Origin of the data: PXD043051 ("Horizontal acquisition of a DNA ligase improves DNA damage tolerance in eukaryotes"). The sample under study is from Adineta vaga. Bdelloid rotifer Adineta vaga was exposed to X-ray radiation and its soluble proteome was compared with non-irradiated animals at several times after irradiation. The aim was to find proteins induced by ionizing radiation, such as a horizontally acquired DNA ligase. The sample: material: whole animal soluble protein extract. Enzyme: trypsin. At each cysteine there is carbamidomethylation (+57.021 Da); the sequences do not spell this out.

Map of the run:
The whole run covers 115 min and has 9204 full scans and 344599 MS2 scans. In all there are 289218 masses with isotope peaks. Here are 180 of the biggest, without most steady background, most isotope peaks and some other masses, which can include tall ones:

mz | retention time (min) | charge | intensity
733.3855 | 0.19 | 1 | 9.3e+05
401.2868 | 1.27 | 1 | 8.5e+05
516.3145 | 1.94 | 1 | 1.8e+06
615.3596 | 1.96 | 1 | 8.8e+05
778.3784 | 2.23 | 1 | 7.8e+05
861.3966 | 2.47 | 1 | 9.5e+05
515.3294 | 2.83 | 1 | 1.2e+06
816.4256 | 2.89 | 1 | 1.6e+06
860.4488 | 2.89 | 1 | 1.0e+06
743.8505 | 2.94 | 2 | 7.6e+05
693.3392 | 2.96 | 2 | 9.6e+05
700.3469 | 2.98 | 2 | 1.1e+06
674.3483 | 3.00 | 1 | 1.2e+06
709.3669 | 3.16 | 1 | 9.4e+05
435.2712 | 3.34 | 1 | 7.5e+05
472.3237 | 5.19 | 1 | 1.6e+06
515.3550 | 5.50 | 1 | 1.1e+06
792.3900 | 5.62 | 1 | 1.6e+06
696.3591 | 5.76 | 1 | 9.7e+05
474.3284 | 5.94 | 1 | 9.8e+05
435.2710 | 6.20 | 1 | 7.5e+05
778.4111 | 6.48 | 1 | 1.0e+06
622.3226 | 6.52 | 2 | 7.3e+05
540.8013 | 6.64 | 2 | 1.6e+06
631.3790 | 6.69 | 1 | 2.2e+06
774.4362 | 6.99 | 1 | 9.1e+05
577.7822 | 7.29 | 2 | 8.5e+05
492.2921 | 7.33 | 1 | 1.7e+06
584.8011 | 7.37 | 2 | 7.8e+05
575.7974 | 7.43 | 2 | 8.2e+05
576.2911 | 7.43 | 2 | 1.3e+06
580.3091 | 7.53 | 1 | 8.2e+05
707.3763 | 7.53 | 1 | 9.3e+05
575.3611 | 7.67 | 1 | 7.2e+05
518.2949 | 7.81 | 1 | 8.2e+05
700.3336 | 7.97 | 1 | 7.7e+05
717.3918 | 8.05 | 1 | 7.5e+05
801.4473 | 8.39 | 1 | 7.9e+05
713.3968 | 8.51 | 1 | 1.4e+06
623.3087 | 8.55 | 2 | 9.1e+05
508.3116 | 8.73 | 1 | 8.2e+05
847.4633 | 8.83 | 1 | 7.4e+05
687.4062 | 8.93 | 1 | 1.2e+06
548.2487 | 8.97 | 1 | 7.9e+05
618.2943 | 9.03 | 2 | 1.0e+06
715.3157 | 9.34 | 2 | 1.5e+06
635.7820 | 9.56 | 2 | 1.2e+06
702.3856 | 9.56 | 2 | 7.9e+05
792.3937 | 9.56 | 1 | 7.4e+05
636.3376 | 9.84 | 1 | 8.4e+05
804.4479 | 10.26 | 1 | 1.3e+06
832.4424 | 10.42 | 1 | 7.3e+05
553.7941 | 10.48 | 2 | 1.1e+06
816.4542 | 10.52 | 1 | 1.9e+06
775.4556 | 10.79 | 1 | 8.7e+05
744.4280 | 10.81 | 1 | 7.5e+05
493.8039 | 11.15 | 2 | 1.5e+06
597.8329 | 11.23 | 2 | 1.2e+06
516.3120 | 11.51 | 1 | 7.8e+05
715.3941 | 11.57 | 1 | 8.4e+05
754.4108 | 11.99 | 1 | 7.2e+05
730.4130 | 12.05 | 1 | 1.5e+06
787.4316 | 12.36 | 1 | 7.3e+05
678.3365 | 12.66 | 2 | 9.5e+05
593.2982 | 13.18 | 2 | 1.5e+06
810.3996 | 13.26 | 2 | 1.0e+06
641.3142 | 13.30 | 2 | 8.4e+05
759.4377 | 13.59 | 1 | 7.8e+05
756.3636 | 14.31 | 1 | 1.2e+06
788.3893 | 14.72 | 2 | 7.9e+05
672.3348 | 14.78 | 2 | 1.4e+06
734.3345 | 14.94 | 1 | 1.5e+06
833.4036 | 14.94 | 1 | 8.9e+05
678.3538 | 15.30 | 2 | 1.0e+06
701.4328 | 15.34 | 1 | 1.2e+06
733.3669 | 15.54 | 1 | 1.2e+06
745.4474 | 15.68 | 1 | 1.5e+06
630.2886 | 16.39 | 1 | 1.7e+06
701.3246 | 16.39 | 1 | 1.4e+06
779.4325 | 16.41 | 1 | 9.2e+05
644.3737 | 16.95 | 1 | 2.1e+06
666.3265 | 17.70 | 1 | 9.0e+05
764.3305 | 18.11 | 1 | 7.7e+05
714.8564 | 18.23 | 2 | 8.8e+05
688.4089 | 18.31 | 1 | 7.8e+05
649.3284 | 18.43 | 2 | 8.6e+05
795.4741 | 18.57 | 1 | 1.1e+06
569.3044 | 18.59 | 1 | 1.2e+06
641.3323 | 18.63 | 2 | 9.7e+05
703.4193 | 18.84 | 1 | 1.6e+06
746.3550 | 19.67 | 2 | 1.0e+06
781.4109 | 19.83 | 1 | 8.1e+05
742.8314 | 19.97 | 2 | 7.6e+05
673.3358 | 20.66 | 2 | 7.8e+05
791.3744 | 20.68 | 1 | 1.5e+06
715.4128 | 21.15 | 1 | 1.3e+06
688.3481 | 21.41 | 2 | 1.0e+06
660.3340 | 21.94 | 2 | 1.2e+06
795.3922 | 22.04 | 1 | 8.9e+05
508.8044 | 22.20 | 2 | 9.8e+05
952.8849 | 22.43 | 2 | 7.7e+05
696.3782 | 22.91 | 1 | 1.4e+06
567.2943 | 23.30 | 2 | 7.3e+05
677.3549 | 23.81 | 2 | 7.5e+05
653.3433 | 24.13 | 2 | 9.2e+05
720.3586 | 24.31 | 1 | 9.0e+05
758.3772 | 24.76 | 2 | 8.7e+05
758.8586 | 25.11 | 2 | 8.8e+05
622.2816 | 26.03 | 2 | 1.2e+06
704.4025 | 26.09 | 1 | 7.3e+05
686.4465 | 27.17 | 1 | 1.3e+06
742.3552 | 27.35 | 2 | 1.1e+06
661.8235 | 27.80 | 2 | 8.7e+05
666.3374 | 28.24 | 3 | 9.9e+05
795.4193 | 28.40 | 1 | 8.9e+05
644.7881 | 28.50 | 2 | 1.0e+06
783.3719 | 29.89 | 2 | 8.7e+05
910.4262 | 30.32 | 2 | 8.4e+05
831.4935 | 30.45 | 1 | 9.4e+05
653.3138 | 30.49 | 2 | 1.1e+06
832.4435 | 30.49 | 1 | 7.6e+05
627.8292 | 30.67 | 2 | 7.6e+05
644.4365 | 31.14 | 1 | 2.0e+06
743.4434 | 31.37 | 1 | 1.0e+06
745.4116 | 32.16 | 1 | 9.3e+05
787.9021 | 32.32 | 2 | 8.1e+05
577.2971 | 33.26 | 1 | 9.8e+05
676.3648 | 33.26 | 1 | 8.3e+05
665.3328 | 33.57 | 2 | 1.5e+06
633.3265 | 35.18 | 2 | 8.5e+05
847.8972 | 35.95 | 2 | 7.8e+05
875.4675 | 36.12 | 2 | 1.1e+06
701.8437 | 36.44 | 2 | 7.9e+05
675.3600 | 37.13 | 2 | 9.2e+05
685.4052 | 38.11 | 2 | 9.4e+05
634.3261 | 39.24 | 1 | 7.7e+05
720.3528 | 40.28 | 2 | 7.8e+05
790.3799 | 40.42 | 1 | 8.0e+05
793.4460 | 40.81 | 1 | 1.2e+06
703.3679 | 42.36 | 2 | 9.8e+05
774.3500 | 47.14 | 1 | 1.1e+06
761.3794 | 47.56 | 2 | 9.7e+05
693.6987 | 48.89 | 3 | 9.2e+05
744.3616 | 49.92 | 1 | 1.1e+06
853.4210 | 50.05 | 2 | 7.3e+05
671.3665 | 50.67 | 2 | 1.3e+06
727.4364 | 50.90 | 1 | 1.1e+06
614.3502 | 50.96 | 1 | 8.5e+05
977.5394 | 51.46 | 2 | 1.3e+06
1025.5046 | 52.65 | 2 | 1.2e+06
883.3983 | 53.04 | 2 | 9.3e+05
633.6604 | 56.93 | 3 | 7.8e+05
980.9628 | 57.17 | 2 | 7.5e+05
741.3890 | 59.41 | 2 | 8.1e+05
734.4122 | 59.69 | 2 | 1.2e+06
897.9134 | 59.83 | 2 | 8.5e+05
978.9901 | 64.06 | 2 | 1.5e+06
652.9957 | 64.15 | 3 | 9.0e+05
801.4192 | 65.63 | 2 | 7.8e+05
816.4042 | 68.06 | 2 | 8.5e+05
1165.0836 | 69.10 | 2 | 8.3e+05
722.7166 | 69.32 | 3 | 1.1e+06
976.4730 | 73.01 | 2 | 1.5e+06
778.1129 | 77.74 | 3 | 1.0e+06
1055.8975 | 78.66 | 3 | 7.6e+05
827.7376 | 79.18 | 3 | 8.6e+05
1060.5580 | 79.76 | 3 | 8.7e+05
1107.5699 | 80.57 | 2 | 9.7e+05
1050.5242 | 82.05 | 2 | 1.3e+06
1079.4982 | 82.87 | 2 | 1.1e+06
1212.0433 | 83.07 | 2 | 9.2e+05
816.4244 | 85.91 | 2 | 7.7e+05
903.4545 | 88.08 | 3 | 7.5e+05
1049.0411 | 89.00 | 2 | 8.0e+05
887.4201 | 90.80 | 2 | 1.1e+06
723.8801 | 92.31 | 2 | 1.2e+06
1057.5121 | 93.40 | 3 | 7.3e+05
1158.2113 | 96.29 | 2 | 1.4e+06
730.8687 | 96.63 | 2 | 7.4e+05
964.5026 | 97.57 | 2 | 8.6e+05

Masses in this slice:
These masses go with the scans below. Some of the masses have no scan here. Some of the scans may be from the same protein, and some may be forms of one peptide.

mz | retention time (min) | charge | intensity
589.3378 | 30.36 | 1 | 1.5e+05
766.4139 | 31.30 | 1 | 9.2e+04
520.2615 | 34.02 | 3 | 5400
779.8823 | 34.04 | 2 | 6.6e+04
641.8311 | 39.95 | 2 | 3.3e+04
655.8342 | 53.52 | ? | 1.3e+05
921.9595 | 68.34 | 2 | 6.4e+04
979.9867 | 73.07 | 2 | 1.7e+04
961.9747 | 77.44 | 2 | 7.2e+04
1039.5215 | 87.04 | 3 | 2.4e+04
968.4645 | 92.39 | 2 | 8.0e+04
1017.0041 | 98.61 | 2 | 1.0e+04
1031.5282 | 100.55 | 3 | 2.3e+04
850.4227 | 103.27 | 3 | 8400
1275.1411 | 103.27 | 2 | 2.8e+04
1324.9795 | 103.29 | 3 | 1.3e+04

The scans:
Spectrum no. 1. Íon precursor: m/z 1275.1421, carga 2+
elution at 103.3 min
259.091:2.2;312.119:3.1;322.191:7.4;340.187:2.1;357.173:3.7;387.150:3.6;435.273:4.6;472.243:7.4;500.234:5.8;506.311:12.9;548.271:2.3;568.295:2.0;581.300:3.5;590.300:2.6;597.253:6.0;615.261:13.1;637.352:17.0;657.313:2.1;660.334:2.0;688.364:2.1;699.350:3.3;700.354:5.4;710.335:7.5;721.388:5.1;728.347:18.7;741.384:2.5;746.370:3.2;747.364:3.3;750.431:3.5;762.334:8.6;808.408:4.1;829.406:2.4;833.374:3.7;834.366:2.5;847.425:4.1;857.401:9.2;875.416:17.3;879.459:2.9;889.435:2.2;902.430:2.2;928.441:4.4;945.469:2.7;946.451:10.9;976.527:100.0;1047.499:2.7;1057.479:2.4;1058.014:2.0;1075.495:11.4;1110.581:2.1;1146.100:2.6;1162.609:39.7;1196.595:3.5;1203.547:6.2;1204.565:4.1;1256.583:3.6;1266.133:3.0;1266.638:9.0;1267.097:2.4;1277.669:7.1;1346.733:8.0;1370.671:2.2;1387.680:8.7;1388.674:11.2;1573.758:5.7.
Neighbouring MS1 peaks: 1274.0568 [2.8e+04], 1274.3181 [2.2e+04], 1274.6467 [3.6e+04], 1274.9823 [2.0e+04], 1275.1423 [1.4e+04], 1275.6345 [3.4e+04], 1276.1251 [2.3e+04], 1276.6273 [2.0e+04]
Fragment assignments: b2 259.091 | b3-H2O 312.119 | y2 322.191 | internal-PEI 340.187 | b4 387.150 | y3 435.273 | a5 472.243 | b5 500.234 | y4 506.311 | b6-H2O 597.253 | b6 615.261 | y5 637.352 | a7 700.354 | b7-H2O 710.335 | b7 728.347 | y6 750.431 | a8 847.425 | b8-H2O 857.401 | b8 875.416 | b9-H2O 928.441 | b9 946.451 | y8 976.527 | a10 1047.499 | b10-H2O 1057.479 | b10 1075.495 | y19(2+) 1110.581 | y20(2+) 1146.100 | y9 1162.609 | b11 1203.547 | b12-H2O 1256.583 | precursor-H2O(2+) 1266.133 | precursor-NH3(2+) 1266.638 | y11 1346.733 | b13-NH3 1370.671 | b13 1387.680 | b13 iso1 1388.674 | b14 1573.758
Best match: EEAGIDLFAEQALWPEIMAIFR [confident]
Source protein: Acetohydroxy-acid reductoisomerase (ilv3, A0A4V6MB81, Adineta vaga)

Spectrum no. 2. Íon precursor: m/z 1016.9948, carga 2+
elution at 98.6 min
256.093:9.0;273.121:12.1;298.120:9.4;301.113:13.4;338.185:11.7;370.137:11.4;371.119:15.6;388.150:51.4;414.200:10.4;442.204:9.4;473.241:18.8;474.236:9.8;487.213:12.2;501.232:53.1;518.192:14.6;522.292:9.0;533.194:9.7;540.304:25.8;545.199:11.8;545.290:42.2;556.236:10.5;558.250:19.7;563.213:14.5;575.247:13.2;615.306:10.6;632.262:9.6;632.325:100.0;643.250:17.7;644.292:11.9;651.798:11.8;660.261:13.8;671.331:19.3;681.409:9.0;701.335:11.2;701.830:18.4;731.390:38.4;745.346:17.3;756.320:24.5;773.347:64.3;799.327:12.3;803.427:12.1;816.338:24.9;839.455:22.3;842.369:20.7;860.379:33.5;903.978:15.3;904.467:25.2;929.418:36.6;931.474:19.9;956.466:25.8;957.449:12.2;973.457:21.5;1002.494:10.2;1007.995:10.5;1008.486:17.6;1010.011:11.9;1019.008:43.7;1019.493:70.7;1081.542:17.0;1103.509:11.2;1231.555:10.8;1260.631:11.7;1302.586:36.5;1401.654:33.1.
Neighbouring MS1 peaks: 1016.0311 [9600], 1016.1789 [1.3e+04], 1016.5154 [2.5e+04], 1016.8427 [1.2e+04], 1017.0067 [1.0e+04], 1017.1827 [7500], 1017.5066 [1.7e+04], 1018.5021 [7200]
Fragment assignments: internal-SQG 273.121 | internal-QGD 301.113 | internal-SQGD 388.150 | internal-QGDI 414.200 | internal-PISIE 540.304 | b5-H2O 545.199 | y5 545.290 | b5 563.213 | y6 632.325 | b6 660.261 | y7 731.390 | b7-NH3 756.320 | b7 773.347 | b8-H2O 842.369 | b8 860.379 | y9 931.474 | b9 973.457 | b11 1231.555 | y12 1260.631 | b12 1302.586 | b13 1401.654
Best match: EDGFNPISIEEAVSQGDIL [confident]
Source protein: Acetohydroxy-acid reductoisomerase (ilv3, A0A4V6MB81, Adineta vaga)

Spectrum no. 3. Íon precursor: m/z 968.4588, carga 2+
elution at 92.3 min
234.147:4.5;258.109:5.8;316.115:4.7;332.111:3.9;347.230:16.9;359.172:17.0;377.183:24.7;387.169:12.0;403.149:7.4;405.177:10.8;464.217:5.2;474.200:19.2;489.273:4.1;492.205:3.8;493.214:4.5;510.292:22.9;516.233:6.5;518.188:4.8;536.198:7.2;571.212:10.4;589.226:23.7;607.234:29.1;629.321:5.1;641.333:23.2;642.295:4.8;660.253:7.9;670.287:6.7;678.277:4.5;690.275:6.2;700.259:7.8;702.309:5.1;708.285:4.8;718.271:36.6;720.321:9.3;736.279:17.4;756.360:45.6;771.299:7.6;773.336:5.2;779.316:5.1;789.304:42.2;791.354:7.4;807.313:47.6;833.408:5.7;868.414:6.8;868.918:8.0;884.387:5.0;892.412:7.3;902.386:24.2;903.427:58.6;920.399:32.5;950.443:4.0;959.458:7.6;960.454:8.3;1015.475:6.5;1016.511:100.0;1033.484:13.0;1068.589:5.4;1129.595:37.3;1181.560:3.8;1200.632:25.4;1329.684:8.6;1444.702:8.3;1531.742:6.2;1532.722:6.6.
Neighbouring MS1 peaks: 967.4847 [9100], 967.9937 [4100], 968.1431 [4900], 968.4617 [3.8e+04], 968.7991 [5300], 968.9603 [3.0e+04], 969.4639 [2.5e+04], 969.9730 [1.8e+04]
Fragment assignments: y2 234.147 | b3 258.109 | internal-DEA 316.115 | internal-SDE 332.111 | y3 347.230 | a4 377.183 | b4-H2O 387.169 | internal-SDEA 403.149 | b4 405.177 | a5 464.217 | b5-H2O 474.200 | internal-ILFD 489.273 | b5 492.205 | y4 510.292 | b6-H2O 589.226 | b6 607.234 | y5 641.333 | a7 708.285 | b7-H2O 718.271 | b7 736.279 | y6 756.360 | a8 779.316 | b8-H2O 789.304 | b8 807.313 | y15(2+) 868.414 | y15(2+) iso1 868.918 | b9-H2O 902.386 | y7 903.427 | b9 920.399 | precursor-H2O(2+) 959.458 | b10-H2O 1015.475 | y8 1016.511 | b10 1033.484 | y9 1129.595 | y10 1200.632 | y11 1329.684 | y12 1444.702 | y13 1531.742
Best match: EAGFSDEAILFDMYLSK [confident]
Source protein: Acetohydroxy-acid reductoisomerase (ilv3, A0A4V6MB81, Adineta vaga)

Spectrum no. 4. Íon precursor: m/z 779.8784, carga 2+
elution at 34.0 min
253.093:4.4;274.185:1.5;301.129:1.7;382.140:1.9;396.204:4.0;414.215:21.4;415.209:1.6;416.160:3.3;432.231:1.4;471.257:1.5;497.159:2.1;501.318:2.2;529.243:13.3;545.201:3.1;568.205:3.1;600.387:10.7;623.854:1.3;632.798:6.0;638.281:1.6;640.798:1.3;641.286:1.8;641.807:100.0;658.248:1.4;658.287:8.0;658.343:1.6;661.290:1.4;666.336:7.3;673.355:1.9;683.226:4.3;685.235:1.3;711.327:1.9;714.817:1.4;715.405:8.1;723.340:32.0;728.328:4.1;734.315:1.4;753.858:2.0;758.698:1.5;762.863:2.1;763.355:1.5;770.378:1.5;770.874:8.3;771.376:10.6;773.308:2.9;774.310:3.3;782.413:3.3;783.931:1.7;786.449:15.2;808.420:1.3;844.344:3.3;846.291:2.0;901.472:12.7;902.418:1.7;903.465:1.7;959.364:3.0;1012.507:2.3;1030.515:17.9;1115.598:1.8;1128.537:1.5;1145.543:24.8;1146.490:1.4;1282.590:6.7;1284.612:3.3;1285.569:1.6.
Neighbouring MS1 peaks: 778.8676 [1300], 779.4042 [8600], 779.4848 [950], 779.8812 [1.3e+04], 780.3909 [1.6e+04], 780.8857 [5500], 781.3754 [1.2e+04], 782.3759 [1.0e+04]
Fragment assignments: internal-HD 253.093 | y2 274.185 | internal-YH 301.129 | b3-H2O 396.204 | b3 414.215 | internal-HDED 497.159 | y4 501.318 | b4 529.243 | internal-YHDE 545.201 | y5 600.387 | y11-H2O(2+) 632.798 | y11(2+) 641.807 | b5 658.287 | y12-NH3(2+) 714.817 | y6 715.405 | y12(2+) 723.340 | precursor-H2O(2+) 770.874 | precursor-NH3(2+) 771.376 | b6 773.308 | y7 786.449 | b7 844.344 | y8 901.472 | b8 959.364 | y9-H2O 1012.507 | y9 1030.515 | y10-NH3 1128.537 | y10 1145.543 | y11 1282.590 | b11 1285.569
Best match: IYHDEDADVNIVR [confident]
Source protein: Acetohydroxy-acid reductoisomerase (ilv3, A0A4V6MB81, Adineta vaga)

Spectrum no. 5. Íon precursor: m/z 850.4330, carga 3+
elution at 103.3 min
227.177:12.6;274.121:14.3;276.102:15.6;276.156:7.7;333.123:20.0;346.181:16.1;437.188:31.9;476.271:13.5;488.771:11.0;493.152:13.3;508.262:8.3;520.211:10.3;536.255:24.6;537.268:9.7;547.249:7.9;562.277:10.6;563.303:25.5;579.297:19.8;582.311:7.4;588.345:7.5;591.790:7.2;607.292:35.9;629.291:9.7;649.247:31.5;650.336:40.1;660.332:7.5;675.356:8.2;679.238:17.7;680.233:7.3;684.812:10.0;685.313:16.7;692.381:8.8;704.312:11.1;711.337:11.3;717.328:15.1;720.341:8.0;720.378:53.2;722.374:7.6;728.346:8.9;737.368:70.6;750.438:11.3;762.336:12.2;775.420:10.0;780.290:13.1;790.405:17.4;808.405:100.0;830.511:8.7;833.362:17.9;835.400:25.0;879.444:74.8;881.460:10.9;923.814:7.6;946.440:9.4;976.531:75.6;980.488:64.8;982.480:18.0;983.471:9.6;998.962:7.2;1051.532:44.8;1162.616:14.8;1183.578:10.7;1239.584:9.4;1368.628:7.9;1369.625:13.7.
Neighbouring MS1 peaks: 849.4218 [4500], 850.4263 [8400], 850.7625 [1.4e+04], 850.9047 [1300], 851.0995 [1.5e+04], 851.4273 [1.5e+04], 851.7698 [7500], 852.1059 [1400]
Same neutral mass as scan 1, in a different charge state and at about the same time. Recurring here: scan 1's b7, b9, y6, y8 and y9.
Fragment assignments: y8(2+) 488.771 | b7 728.346 | y6 750.438 | b9 946.440 | y8 976.531 | y9 1162.616
Best match: EEAGIDLFAEQALWPEIMAIFR [possible]
Source protein: Acetohydroxy-acid reductoisomerase (ilv3, A0A4V6MB81, Adineta vaga), if the peptide is right
Looks chimeric with: LCYVALDFEQEMATAASSSSLEK (3+), giving b2 274.121 | y2 276.156 | b3 437.188 | y4 476.271 | b4 536.255 | y5 563.303 | b5 607.292 | y6 650.336 | b6 720.378 | y7 737.368 | y8 808.405 | b7 835.400 | y9 879.444 | y10 980.488 | b8 982.480 | y11 1051.532 | b10 1239.584 | b11 1368.628

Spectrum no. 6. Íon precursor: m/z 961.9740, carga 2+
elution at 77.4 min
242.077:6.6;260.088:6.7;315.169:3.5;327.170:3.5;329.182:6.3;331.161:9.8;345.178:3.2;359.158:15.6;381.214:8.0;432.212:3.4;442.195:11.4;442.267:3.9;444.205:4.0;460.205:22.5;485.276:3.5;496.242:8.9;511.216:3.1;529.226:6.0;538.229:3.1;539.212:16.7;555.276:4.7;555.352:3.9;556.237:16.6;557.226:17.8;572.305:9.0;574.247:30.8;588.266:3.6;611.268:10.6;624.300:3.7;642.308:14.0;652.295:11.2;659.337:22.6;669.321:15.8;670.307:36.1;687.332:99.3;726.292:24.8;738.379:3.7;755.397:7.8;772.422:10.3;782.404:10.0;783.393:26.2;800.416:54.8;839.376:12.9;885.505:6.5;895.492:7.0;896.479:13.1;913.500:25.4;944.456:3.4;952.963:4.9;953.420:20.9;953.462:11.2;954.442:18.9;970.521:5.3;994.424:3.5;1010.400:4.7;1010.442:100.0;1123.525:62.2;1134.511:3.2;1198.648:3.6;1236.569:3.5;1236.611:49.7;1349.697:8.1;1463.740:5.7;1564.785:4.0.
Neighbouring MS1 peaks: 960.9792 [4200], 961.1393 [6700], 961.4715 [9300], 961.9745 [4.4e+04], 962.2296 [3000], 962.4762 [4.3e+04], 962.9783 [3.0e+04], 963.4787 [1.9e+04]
Fragment assignments: b3-H2O 242.077 | b3 260.088 | internal-VTN 315.169 | internal-TNI 329.182 | a4 331.161 | internal-SGVT 345.178 | b4 359.158 | y3 381.214 | a5 432.212 | b5-H2O 442.195 | internal-TNII 442.267 | b5 460.205 | y4 496.242 | b6-H2O 556.237 | b6-NH3 557.226 | b6 574.247 | y5 611.268 | a7 659.337 | b7-H2O 669.321 | b7-NH3 670.307 | b7 687.332 | y6 726.292 | a8 772.422 | b8-H2O 782.404 | b8-NH3 783.393 | b8 800.416 | y7 839.376 | a9 885.505 | b9-H2O 895.492 | b9-NH3 896.479 | b9 913.500 | precursor-H2O(2+) 952.963 | y8 953.420 | precursor-NH3(2+) 953.462 | b10 970.521 | y9 1010.442 | y10 1123.525 | y11 1236.611 | y12 1349.697 | y13 1463.740 | y14 1564.785
Best match: DSGVTNIIIGNIDDDYAK [confident]
Source protein: Acetohydroxy-acid reductoisomerase (ilv3, A0A4V6MB81, Adineta vaga)

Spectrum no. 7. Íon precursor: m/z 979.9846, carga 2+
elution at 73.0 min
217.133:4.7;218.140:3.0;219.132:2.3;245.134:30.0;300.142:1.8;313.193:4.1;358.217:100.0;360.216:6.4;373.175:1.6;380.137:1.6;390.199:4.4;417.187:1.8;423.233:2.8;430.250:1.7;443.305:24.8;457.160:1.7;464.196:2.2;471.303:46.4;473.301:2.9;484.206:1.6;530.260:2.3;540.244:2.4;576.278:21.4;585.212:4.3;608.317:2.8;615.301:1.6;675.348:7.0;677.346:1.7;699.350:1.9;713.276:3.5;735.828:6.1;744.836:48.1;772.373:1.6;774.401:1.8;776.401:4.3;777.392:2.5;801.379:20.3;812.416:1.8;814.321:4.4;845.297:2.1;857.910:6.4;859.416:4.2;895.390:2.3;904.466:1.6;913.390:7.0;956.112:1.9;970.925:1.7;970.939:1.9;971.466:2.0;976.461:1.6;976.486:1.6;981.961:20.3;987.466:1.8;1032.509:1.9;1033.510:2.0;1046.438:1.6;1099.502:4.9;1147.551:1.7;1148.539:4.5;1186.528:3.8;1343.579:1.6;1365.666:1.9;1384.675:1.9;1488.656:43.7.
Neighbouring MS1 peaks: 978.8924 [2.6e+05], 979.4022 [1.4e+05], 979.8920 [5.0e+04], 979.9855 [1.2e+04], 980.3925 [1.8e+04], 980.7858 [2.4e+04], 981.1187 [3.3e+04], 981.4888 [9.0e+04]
Fragment assignments: a2 217.133 | b2 245.134 | b3 358.217 | y3-NH3 373.175 | y3 390.199 | a4 443.305 | internal-PDED 457.160 | b4 471.303 | y4 576.278 | y5 675.348 | internal-PDEDQQ 713.276 | y12-H2O(2+) 735.828 | y12(2+) 744.836 | y6 776.401 | y13(2+) 801.379 | b7 812.416 | y14(2+) 857.910 | y7 904.466 | precursor-NH3(2+) 971.466 | y8 1032.509 | y8 iso1 1033.510 | y9 1147.551 | b12-H2O 1365.666 | y12 1488.656
Best match: MLLIPDEDQQTVWNEK [confident]
Source protein: Acetohydroxy-acid reductoisomerase (ilv3, A0A4V6MB81, Adineta vaga)

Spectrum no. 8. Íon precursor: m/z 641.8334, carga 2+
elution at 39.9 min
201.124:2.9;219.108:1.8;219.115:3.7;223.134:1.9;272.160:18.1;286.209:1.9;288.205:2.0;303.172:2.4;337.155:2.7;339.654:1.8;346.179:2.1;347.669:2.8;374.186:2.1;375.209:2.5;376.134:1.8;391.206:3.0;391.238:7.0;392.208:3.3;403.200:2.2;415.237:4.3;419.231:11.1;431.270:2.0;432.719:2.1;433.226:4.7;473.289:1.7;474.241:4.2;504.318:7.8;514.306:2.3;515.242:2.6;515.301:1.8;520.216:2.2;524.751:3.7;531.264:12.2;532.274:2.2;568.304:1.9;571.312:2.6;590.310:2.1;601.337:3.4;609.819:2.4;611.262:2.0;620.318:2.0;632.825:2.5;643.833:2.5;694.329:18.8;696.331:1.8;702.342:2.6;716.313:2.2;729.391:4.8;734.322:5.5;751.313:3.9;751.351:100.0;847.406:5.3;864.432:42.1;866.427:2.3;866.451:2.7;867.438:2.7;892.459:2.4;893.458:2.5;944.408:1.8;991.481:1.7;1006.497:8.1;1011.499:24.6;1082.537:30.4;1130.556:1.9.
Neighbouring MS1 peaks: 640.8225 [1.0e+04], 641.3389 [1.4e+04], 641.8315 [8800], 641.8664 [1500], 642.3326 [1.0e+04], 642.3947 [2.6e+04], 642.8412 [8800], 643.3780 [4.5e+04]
Fragment assignments: b2 201.124 | internal-AF 219.115 | b3 272.160 | y6(2+) 347.669 | b4 419.231 | y8(2+) 432.719 | y4 474.241 | b5-H2O 514.306 | y5 531.264 | precursor-H2O(2+) 632.825 | y6 694.329 | y7-NH3 734.322 | y7 751.351 | y8-NH3 847.406 | y8 864.432 | y9 1011.499 | y10 1082.537
Best match: TVAFIGYGNQGR [confident]
Source protein: Acetohydroxy-acid reductoisomerase (ilv3, A0A4V6MB81, Adineta vaga)

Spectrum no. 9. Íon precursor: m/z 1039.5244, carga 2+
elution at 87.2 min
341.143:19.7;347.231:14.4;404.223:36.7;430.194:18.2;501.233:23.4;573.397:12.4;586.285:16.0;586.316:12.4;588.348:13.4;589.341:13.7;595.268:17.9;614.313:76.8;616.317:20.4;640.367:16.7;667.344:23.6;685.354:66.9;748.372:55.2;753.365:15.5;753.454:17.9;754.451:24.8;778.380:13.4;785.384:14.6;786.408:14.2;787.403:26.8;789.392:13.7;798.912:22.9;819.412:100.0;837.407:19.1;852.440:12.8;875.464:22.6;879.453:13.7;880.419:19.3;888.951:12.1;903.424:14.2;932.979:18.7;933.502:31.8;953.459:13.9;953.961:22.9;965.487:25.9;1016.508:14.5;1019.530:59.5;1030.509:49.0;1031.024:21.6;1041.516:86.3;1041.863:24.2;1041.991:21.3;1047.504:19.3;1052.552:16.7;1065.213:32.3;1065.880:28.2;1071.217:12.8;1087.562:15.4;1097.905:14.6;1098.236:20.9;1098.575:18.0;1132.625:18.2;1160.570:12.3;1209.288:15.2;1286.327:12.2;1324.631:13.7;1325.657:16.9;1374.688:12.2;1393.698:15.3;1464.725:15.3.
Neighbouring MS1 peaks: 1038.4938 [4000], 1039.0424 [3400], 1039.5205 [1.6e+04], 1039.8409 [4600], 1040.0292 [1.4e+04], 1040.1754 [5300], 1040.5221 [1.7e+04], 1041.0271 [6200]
Fragment assignments: b4-H2O 341.143 | y4 404.223 | b5 430.194 | b6 501.233 | a7 586.316 | y6 588.348 | b7 614.313 | b8-H2O 667.344 | b8 685.354 | y7 748.372 | b9 786.408 | y8 819.412 | y18(2+) 888.951 | y10 1019.530 | precursor-H2O(2+) 1030.509 | precursor-NH3(2+) 1031.024 | b11-H2O 1041.516 | y11 1132.625 | y13 1393.698 | y14 1464.725
Best match: DVSGAALATCLSIACAIGATR [confident]
Source protein: Acetohydroxy-acid reductoisomerase (ilv3, A0A4V6MB81, Adineta vaga)

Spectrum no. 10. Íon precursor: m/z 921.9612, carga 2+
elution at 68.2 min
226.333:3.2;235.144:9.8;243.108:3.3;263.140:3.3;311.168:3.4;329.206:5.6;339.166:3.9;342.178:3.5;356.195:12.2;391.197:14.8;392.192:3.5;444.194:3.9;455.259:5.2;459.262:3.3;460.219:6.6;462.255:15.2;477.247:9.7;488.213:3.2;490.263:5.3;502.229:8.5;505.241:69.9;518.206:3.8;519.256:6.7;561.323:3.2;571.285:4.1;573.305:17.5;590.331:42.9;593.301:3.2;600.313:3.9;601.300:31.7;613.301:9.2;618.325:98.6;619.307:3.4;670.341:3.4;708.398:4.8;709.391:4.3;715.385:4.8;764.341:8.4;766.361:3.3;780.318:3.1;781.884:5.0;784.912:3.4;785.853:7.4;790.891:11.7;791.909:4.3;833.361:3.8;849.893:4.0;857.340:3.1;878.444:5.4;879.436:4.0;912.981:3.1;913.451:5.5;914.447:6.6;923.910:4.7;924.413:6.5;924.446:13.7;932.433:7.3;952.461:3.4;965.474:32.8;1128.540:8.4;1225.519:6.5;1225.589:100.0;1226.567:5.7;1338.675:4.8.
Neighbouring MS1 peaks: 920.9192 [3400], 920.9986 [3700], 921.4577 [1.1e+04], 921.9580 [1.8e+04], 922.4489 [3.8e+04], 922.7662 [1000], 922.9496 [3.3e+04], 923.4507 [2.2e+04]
Fragment assignments: a2 235.144 | internal-QN 243.108 | b2 263.140 | internal-VQN 342.178 | internal-QNI 356.195 | b3 391.197 | internal-VQNI 455.259 | y4 462.255 | a4 477.247 | b4-NH3 488.213 | b4 505.241 | internal-PYPC 518.206 | y5 561.323 | a5 590.331 | b5-H2O 600.313 | b5-NH3 601.300 | y10(2+) 613.301 | b5 618.325 | y6 708.398 | b6 715.385 | internal-PYPCFV 764.341 | y13-H2O(2+) 781.884 | y13(2+) 790.891 | b7 878.444 | precursor-NH3(2+) 913.451 | y8 965.474 | y9 1128.540 | y10 1225.589 | y11 1338.675
Best match: YVQNIPYPCFVSVEK [confident]
Source protein: Acetohydroxy-acid reductoisomerase (ilv3, A0A4V6MB81, Adineta vaga)

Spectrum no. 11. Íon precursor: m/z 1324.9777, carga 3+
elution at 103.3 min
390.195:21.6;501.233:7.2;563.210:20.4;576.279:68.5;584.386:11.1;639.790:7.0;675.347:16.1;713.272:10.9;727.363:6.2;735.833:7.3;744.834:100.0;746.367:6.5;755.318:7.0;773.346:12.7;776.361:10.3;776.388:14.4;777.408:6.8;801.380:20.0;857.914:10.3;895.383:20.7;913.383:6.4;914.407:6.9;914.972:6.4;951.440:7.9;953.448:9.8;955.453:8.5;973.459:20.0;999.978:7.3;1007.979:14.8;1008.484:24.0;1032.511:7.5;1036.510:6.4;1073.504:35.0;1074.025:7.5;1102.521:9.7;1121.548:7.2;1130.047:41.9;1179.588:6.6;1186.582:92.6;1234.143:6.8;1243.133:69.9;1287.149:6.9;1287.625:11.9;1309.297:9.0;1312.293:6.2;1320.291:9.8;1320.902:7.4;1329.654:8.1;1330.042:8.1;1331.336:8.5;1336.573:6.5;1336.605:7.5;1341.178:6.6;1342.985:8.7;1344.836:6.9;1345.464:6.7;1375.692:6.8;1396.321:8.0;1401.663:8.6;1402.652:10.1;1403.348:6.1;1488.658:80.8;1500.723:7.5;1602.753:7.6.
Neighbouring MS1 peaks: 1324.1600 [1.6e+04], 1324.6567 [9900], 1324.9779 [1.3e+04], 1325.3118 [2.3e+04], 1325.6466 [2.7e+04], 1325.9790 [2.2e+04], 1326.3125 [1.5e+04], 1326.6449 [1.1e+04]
Compared with scan 2, this peptide measures about 1939.94 Da heavier. Shared peaks include scan 2's b5, b7, b9 and b13.
Fragment assignments: y3 390.195 | b5 563.210 | y4 576.279 | y5 675.347 | internal-PDEDQQ 713.272 | y12-H2O(2+) 735.833 | y12(2+) 744.834 | b7 773.346 | y6 776.388 | y13(2+) 801.380 | y14(2+) 857.914 | b9-H2O 955.453 | b9 973.459 | y8 1032.511 | y17(2+) 1036.510 | b10 1102.521 | y21(2+) 1243.133 | b13 1401.663 | b14 1488.658 | y26(2+) 1500.723
Best match: EDGFNPISIEEAVSQGDILMLLIPDEDQQTVWNEK [probable]
Source protein: Acetohydroxy-acid reductoisomerase (ilv3, A0A4V6MB81, Adineta vaga)

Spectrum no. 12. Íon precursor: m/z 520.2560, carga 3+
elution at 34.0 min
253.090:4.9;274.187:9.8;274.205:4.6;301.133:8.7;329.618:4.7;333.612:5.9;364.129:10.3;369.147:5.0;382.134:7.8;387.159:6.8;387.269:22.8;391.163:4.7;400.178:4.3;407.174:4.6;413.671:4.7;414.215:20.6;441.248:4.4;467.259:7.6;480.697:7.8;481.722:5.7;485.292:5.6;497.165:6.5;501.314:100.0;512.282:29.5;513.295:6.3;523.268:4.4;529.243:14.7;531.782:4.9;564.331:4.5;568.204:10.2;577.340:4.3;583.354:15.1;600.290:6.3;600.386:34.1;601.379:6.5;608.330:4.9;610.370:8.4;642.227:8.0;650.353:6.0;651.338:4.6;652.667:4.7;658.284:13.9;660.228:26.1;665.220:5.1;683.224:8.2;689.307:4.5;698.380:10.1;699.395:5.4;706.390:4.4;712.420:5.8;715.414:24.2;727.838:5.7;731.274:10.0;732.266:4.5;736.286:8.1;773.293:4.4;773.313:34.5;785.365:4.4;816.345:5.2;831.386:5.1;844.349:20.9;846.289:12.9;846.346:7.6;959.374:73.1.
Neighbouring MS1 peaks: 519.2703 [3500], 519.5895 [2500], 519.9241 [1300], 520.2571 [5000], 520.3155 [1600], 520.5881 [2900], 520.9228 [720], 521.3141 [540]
Same neutral mass as scan 4, in a different charge state and at about the same time. Recurring here: that scan's b5, b6, b7, b8, y2, y4, y5 and y6.
Fragment assignments: y2 274.187 | internal-HDE 382.134 | b6(2+) 387.159 | y3 387.269 | b7-H2O(2+) 413.671 | b3 414.215 | internal-HDED 497.165 | y4 501.314 | b4 529.243 | y5-NH3 583.354 | y5 600.386 | b5 658.284 | y6-NH3 698.380 | y6 715.414 | b6 773.313 | b7 844.349 | b8 959.374
Best match: IYHDEDADVNIVR [confident]
Source protein: Acetohydroxy-acid reductoisomerase (ilv3, A0A4V6MB81, Adineta vaga)

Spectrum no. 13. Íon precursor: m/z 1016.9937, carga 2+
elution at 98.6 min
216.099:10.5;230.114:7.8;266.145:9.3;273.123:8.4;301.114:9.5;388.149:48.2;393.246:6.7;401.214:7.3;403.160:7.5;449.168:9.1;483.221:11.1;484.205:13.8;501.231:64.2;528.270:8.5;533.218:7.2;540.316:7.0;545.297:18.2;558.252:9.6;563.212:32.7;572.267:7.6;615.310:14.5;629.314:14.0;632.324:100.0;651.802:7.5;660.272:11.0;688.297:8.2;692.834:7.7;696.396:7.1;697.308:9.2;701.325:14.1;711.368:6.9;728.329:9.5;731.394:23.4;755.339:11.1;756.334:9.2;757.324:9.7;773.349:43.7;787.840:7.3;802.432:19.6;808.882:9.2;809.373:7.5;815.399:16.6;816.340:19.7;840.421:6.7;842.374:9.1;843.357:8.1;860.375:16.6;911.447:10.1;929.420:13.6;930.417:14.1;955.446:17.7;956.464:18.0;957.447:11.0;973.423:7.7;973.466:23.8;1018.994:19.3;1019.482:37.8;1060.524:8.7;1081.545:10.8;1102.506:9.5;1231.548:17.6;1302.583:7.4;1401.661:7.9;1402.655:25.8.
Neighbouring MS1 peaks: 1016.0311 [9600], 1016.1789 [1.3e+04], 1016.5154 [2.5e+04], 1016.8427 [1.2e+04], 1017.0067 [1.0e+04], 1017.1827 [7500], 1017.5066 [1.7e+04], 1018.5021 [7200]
Same precursor as scan 2 and at about the same time. Shared peaks include scan 2's b8, b9, b11, b12, b13, y5, y6 and y7.
Fragment assignments: internal-SQ 216.099 | internal-SQG 273.123 | internal-QGD 301.114 | internal-SQGD 388.149 | b4 449.168 | y5-NH3 528.270 | y5 545.297 | b5 563.212 | y6-NH3 615.310 | y6 632.324 | b6 660.272 | y7 731.394 | b7-H2O 755.339 | b7-NH3 756.334 | b7 773.349 | y8 802.432 | b8-H2O 842.374 | b8-NH3 843.357 | b8 860.375 | b9-H2O 955.446 | b9 973.466 | y10 1060.524 | b10 1102.506 | b11 1231.548 | b12 1302.583 | b13 1401.661
Best match: EDGFNPISIEEAVSQGDIL [confident]
Source protein: Acetohydroxy-acid reductoisomerase (ilv3, A0A4V6MB81, Adineta vaga)

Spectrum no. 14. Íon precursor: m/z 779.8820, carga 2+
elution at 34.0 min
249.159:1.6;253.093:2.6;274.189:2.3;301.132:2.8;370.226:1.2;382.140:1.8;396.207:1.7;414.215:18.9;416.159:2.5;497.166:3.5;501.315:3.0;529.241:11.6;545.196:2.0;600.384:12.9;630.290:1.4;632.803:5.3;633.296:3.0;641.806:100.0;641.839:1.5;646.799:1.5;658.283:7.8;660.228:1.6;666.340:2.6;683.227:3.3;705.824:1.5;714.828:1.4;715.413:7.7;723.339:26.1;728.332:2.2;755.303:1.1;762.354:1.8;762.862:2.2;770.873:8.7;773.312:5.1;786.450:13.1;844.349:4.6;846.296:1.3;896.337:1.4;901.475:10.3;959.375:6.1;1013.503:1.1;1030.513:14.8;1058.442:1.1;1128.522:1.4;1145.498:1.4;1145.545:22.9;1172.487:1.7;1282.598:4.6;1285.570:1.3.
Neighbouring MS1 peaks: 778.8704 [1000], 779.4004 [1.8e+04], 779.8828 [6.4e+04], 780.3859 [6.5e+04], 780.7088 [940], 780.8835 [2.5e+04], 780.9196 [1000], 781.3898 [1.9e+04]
Same neutral mass as scan 12, at another charge and at about the same time. Shared peaks include scan 12's b5, b6, b7, b8, y2, y4, y5 and y6.
Fragment assignments: a2 249.159 | internal-HD 253.093 | y2 274.189 | internal-YH 301.132 | b3-H2O 396.207 | b3 414.215 | internal-YHD 416.159 | internal-HDED 497.166 | y4 501.315 | b4 529.241 | internal-YHDE 545.196 | y5 600.384 | a5 630.290 | y11-H2O(2+) 632.803 | y11-NH3(2+) 633.296 | y11(2+) 641.806 | b5 658.283 | y12-NH3(2+) 714.828 | y6 715.413 | y12(2+) 723.339 | b6-H2O 755.303 | precursor-H2O(2+) 770.873 | b6 773.312 | y7 786.450 | b7 844.349 | y8 901.475 | b8 959.375 | y9 1030.513 | b9 1058.442 | y10-NH3 1128.522 | y10 1145.545 | b10 1172.487 | y11 1282.598 | b11 1285.570
Best match: IYHDEDADVNIVR [confident]
Source protein: Acetohydroxy-acid reductoisomerase (ilv3, A0A4V6MB81, Adineta vaga)

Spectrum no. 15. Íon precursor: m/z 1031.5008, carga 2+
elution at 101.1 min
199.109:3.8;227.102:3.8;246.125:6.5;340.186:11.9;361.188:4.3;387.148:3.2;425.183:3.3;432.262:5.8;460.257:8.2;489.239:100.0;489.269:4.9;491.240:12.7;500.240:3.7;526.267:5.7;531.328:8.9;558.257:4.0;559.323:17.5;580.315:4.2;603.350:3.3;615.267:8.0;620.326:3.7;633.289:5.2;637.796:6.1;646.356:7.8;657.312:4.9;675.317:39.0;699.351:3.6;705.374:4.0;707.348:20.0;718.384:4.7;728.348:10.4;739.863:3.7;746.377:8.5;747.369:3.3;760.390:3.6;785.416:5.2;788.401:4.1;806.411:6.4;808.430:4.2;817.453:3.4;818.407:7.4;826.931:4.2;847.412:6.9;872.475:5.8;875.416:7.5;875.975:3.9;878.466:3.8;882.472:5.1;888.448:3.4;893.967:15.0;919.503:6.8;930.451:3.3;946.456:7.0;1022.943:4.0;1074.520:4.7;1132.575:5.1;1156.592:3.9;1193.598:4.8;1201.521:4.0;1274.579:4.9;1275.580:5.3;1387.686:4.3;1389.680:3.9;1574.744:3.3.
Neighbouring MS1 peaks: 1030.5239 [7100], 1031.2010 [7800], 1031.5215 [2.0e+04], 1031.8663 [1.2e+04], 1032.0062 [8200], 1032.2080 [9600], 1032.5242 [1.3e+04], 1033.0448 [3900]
Compared with scan 1, this peptide measures about 487.28 Da lighter. Recurring here: scan 1's b4, b5, b6, b7, b8, b9 and b13. Moved by the same mass: that scan's y8 to 489.239 (y4 here), y9 to 675.317 (y5 here).
Fragment assignments: internal-PEI 340.186 | b4 387.148 | y4 489.239 | internal-IDLF 489.269 | b5 500.240 | internal-LWPE 526.267 | b6 615.267 | y5-H2O 657.312 | y5 675.317 | b7 728.348 | y6 788.401 | b8 875.416 | b9 946.456 | b12 1274.579 | b12 iso1 1275.580 | b13 1387.686
Best match: EEAGIDLFAEQALWPEIM [confident]
Source protein: Acetohydroxy-acid reductoisomerase (ilv3, A0A4V6MB81, Adineta vaga)

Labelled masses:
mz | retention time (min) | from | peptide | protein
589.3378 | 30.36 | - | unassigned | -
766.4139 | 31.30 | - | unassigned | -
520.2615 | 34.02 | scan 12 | IYHDEDADVNIVR | ilv3
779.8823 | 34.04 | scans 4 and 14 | IYHDEDADVNIVR | ilv3
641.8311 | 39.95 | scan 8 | TVAFIGYGNQGR | ilv3
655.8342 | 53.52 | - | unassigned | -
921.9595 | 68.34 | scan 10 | YVQNIPYPCFVSVEK | ilv3
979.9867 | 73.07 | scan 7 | MLLIPDEDQQTVWNEK | ilv3
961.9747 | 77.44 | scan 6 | DSGVTNIIIGNIDDDYAK | ilv3
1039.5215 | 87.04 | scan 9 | DVSGAALATCLSIACAIGATR | ilv3
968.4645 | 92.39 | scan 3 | EAGFSDEAILFDMYLSK | ilv3
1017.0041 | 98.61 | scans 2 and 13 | EDGFNPISIEEAVSQGDIL | ilv3
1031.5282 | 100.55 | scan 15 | EEAGIDLFAEQALWPEIM | ilv3
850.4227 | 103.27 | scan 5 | EEAGIDLFAEQALWPEIMAIFR (uncertain) | ilv3, if the peptide is right
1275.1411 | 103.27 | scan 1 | EEAGIDLFAEQALWPEIMAIFR | ilv3
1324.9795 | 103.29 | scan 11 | EDGFNPISIEEAVSQGDILMLLIPDEDQQTVWNEK | ilv3

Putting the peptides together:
- Scans 1, 2, 3, 4, 6, 7, 8, 9, 10, 11, 12, 13, 14 and 15: 11 peptides of Acetohydroxy-acid reductoisomerase (ilv3, A0A4V6MB81, Adineta vaga). These scans cover residues 5-17, 20-31, 39-56, 60-94, 142-177, 188-209 and 217-233 of its 334 residues. Scan 5 may belong here too.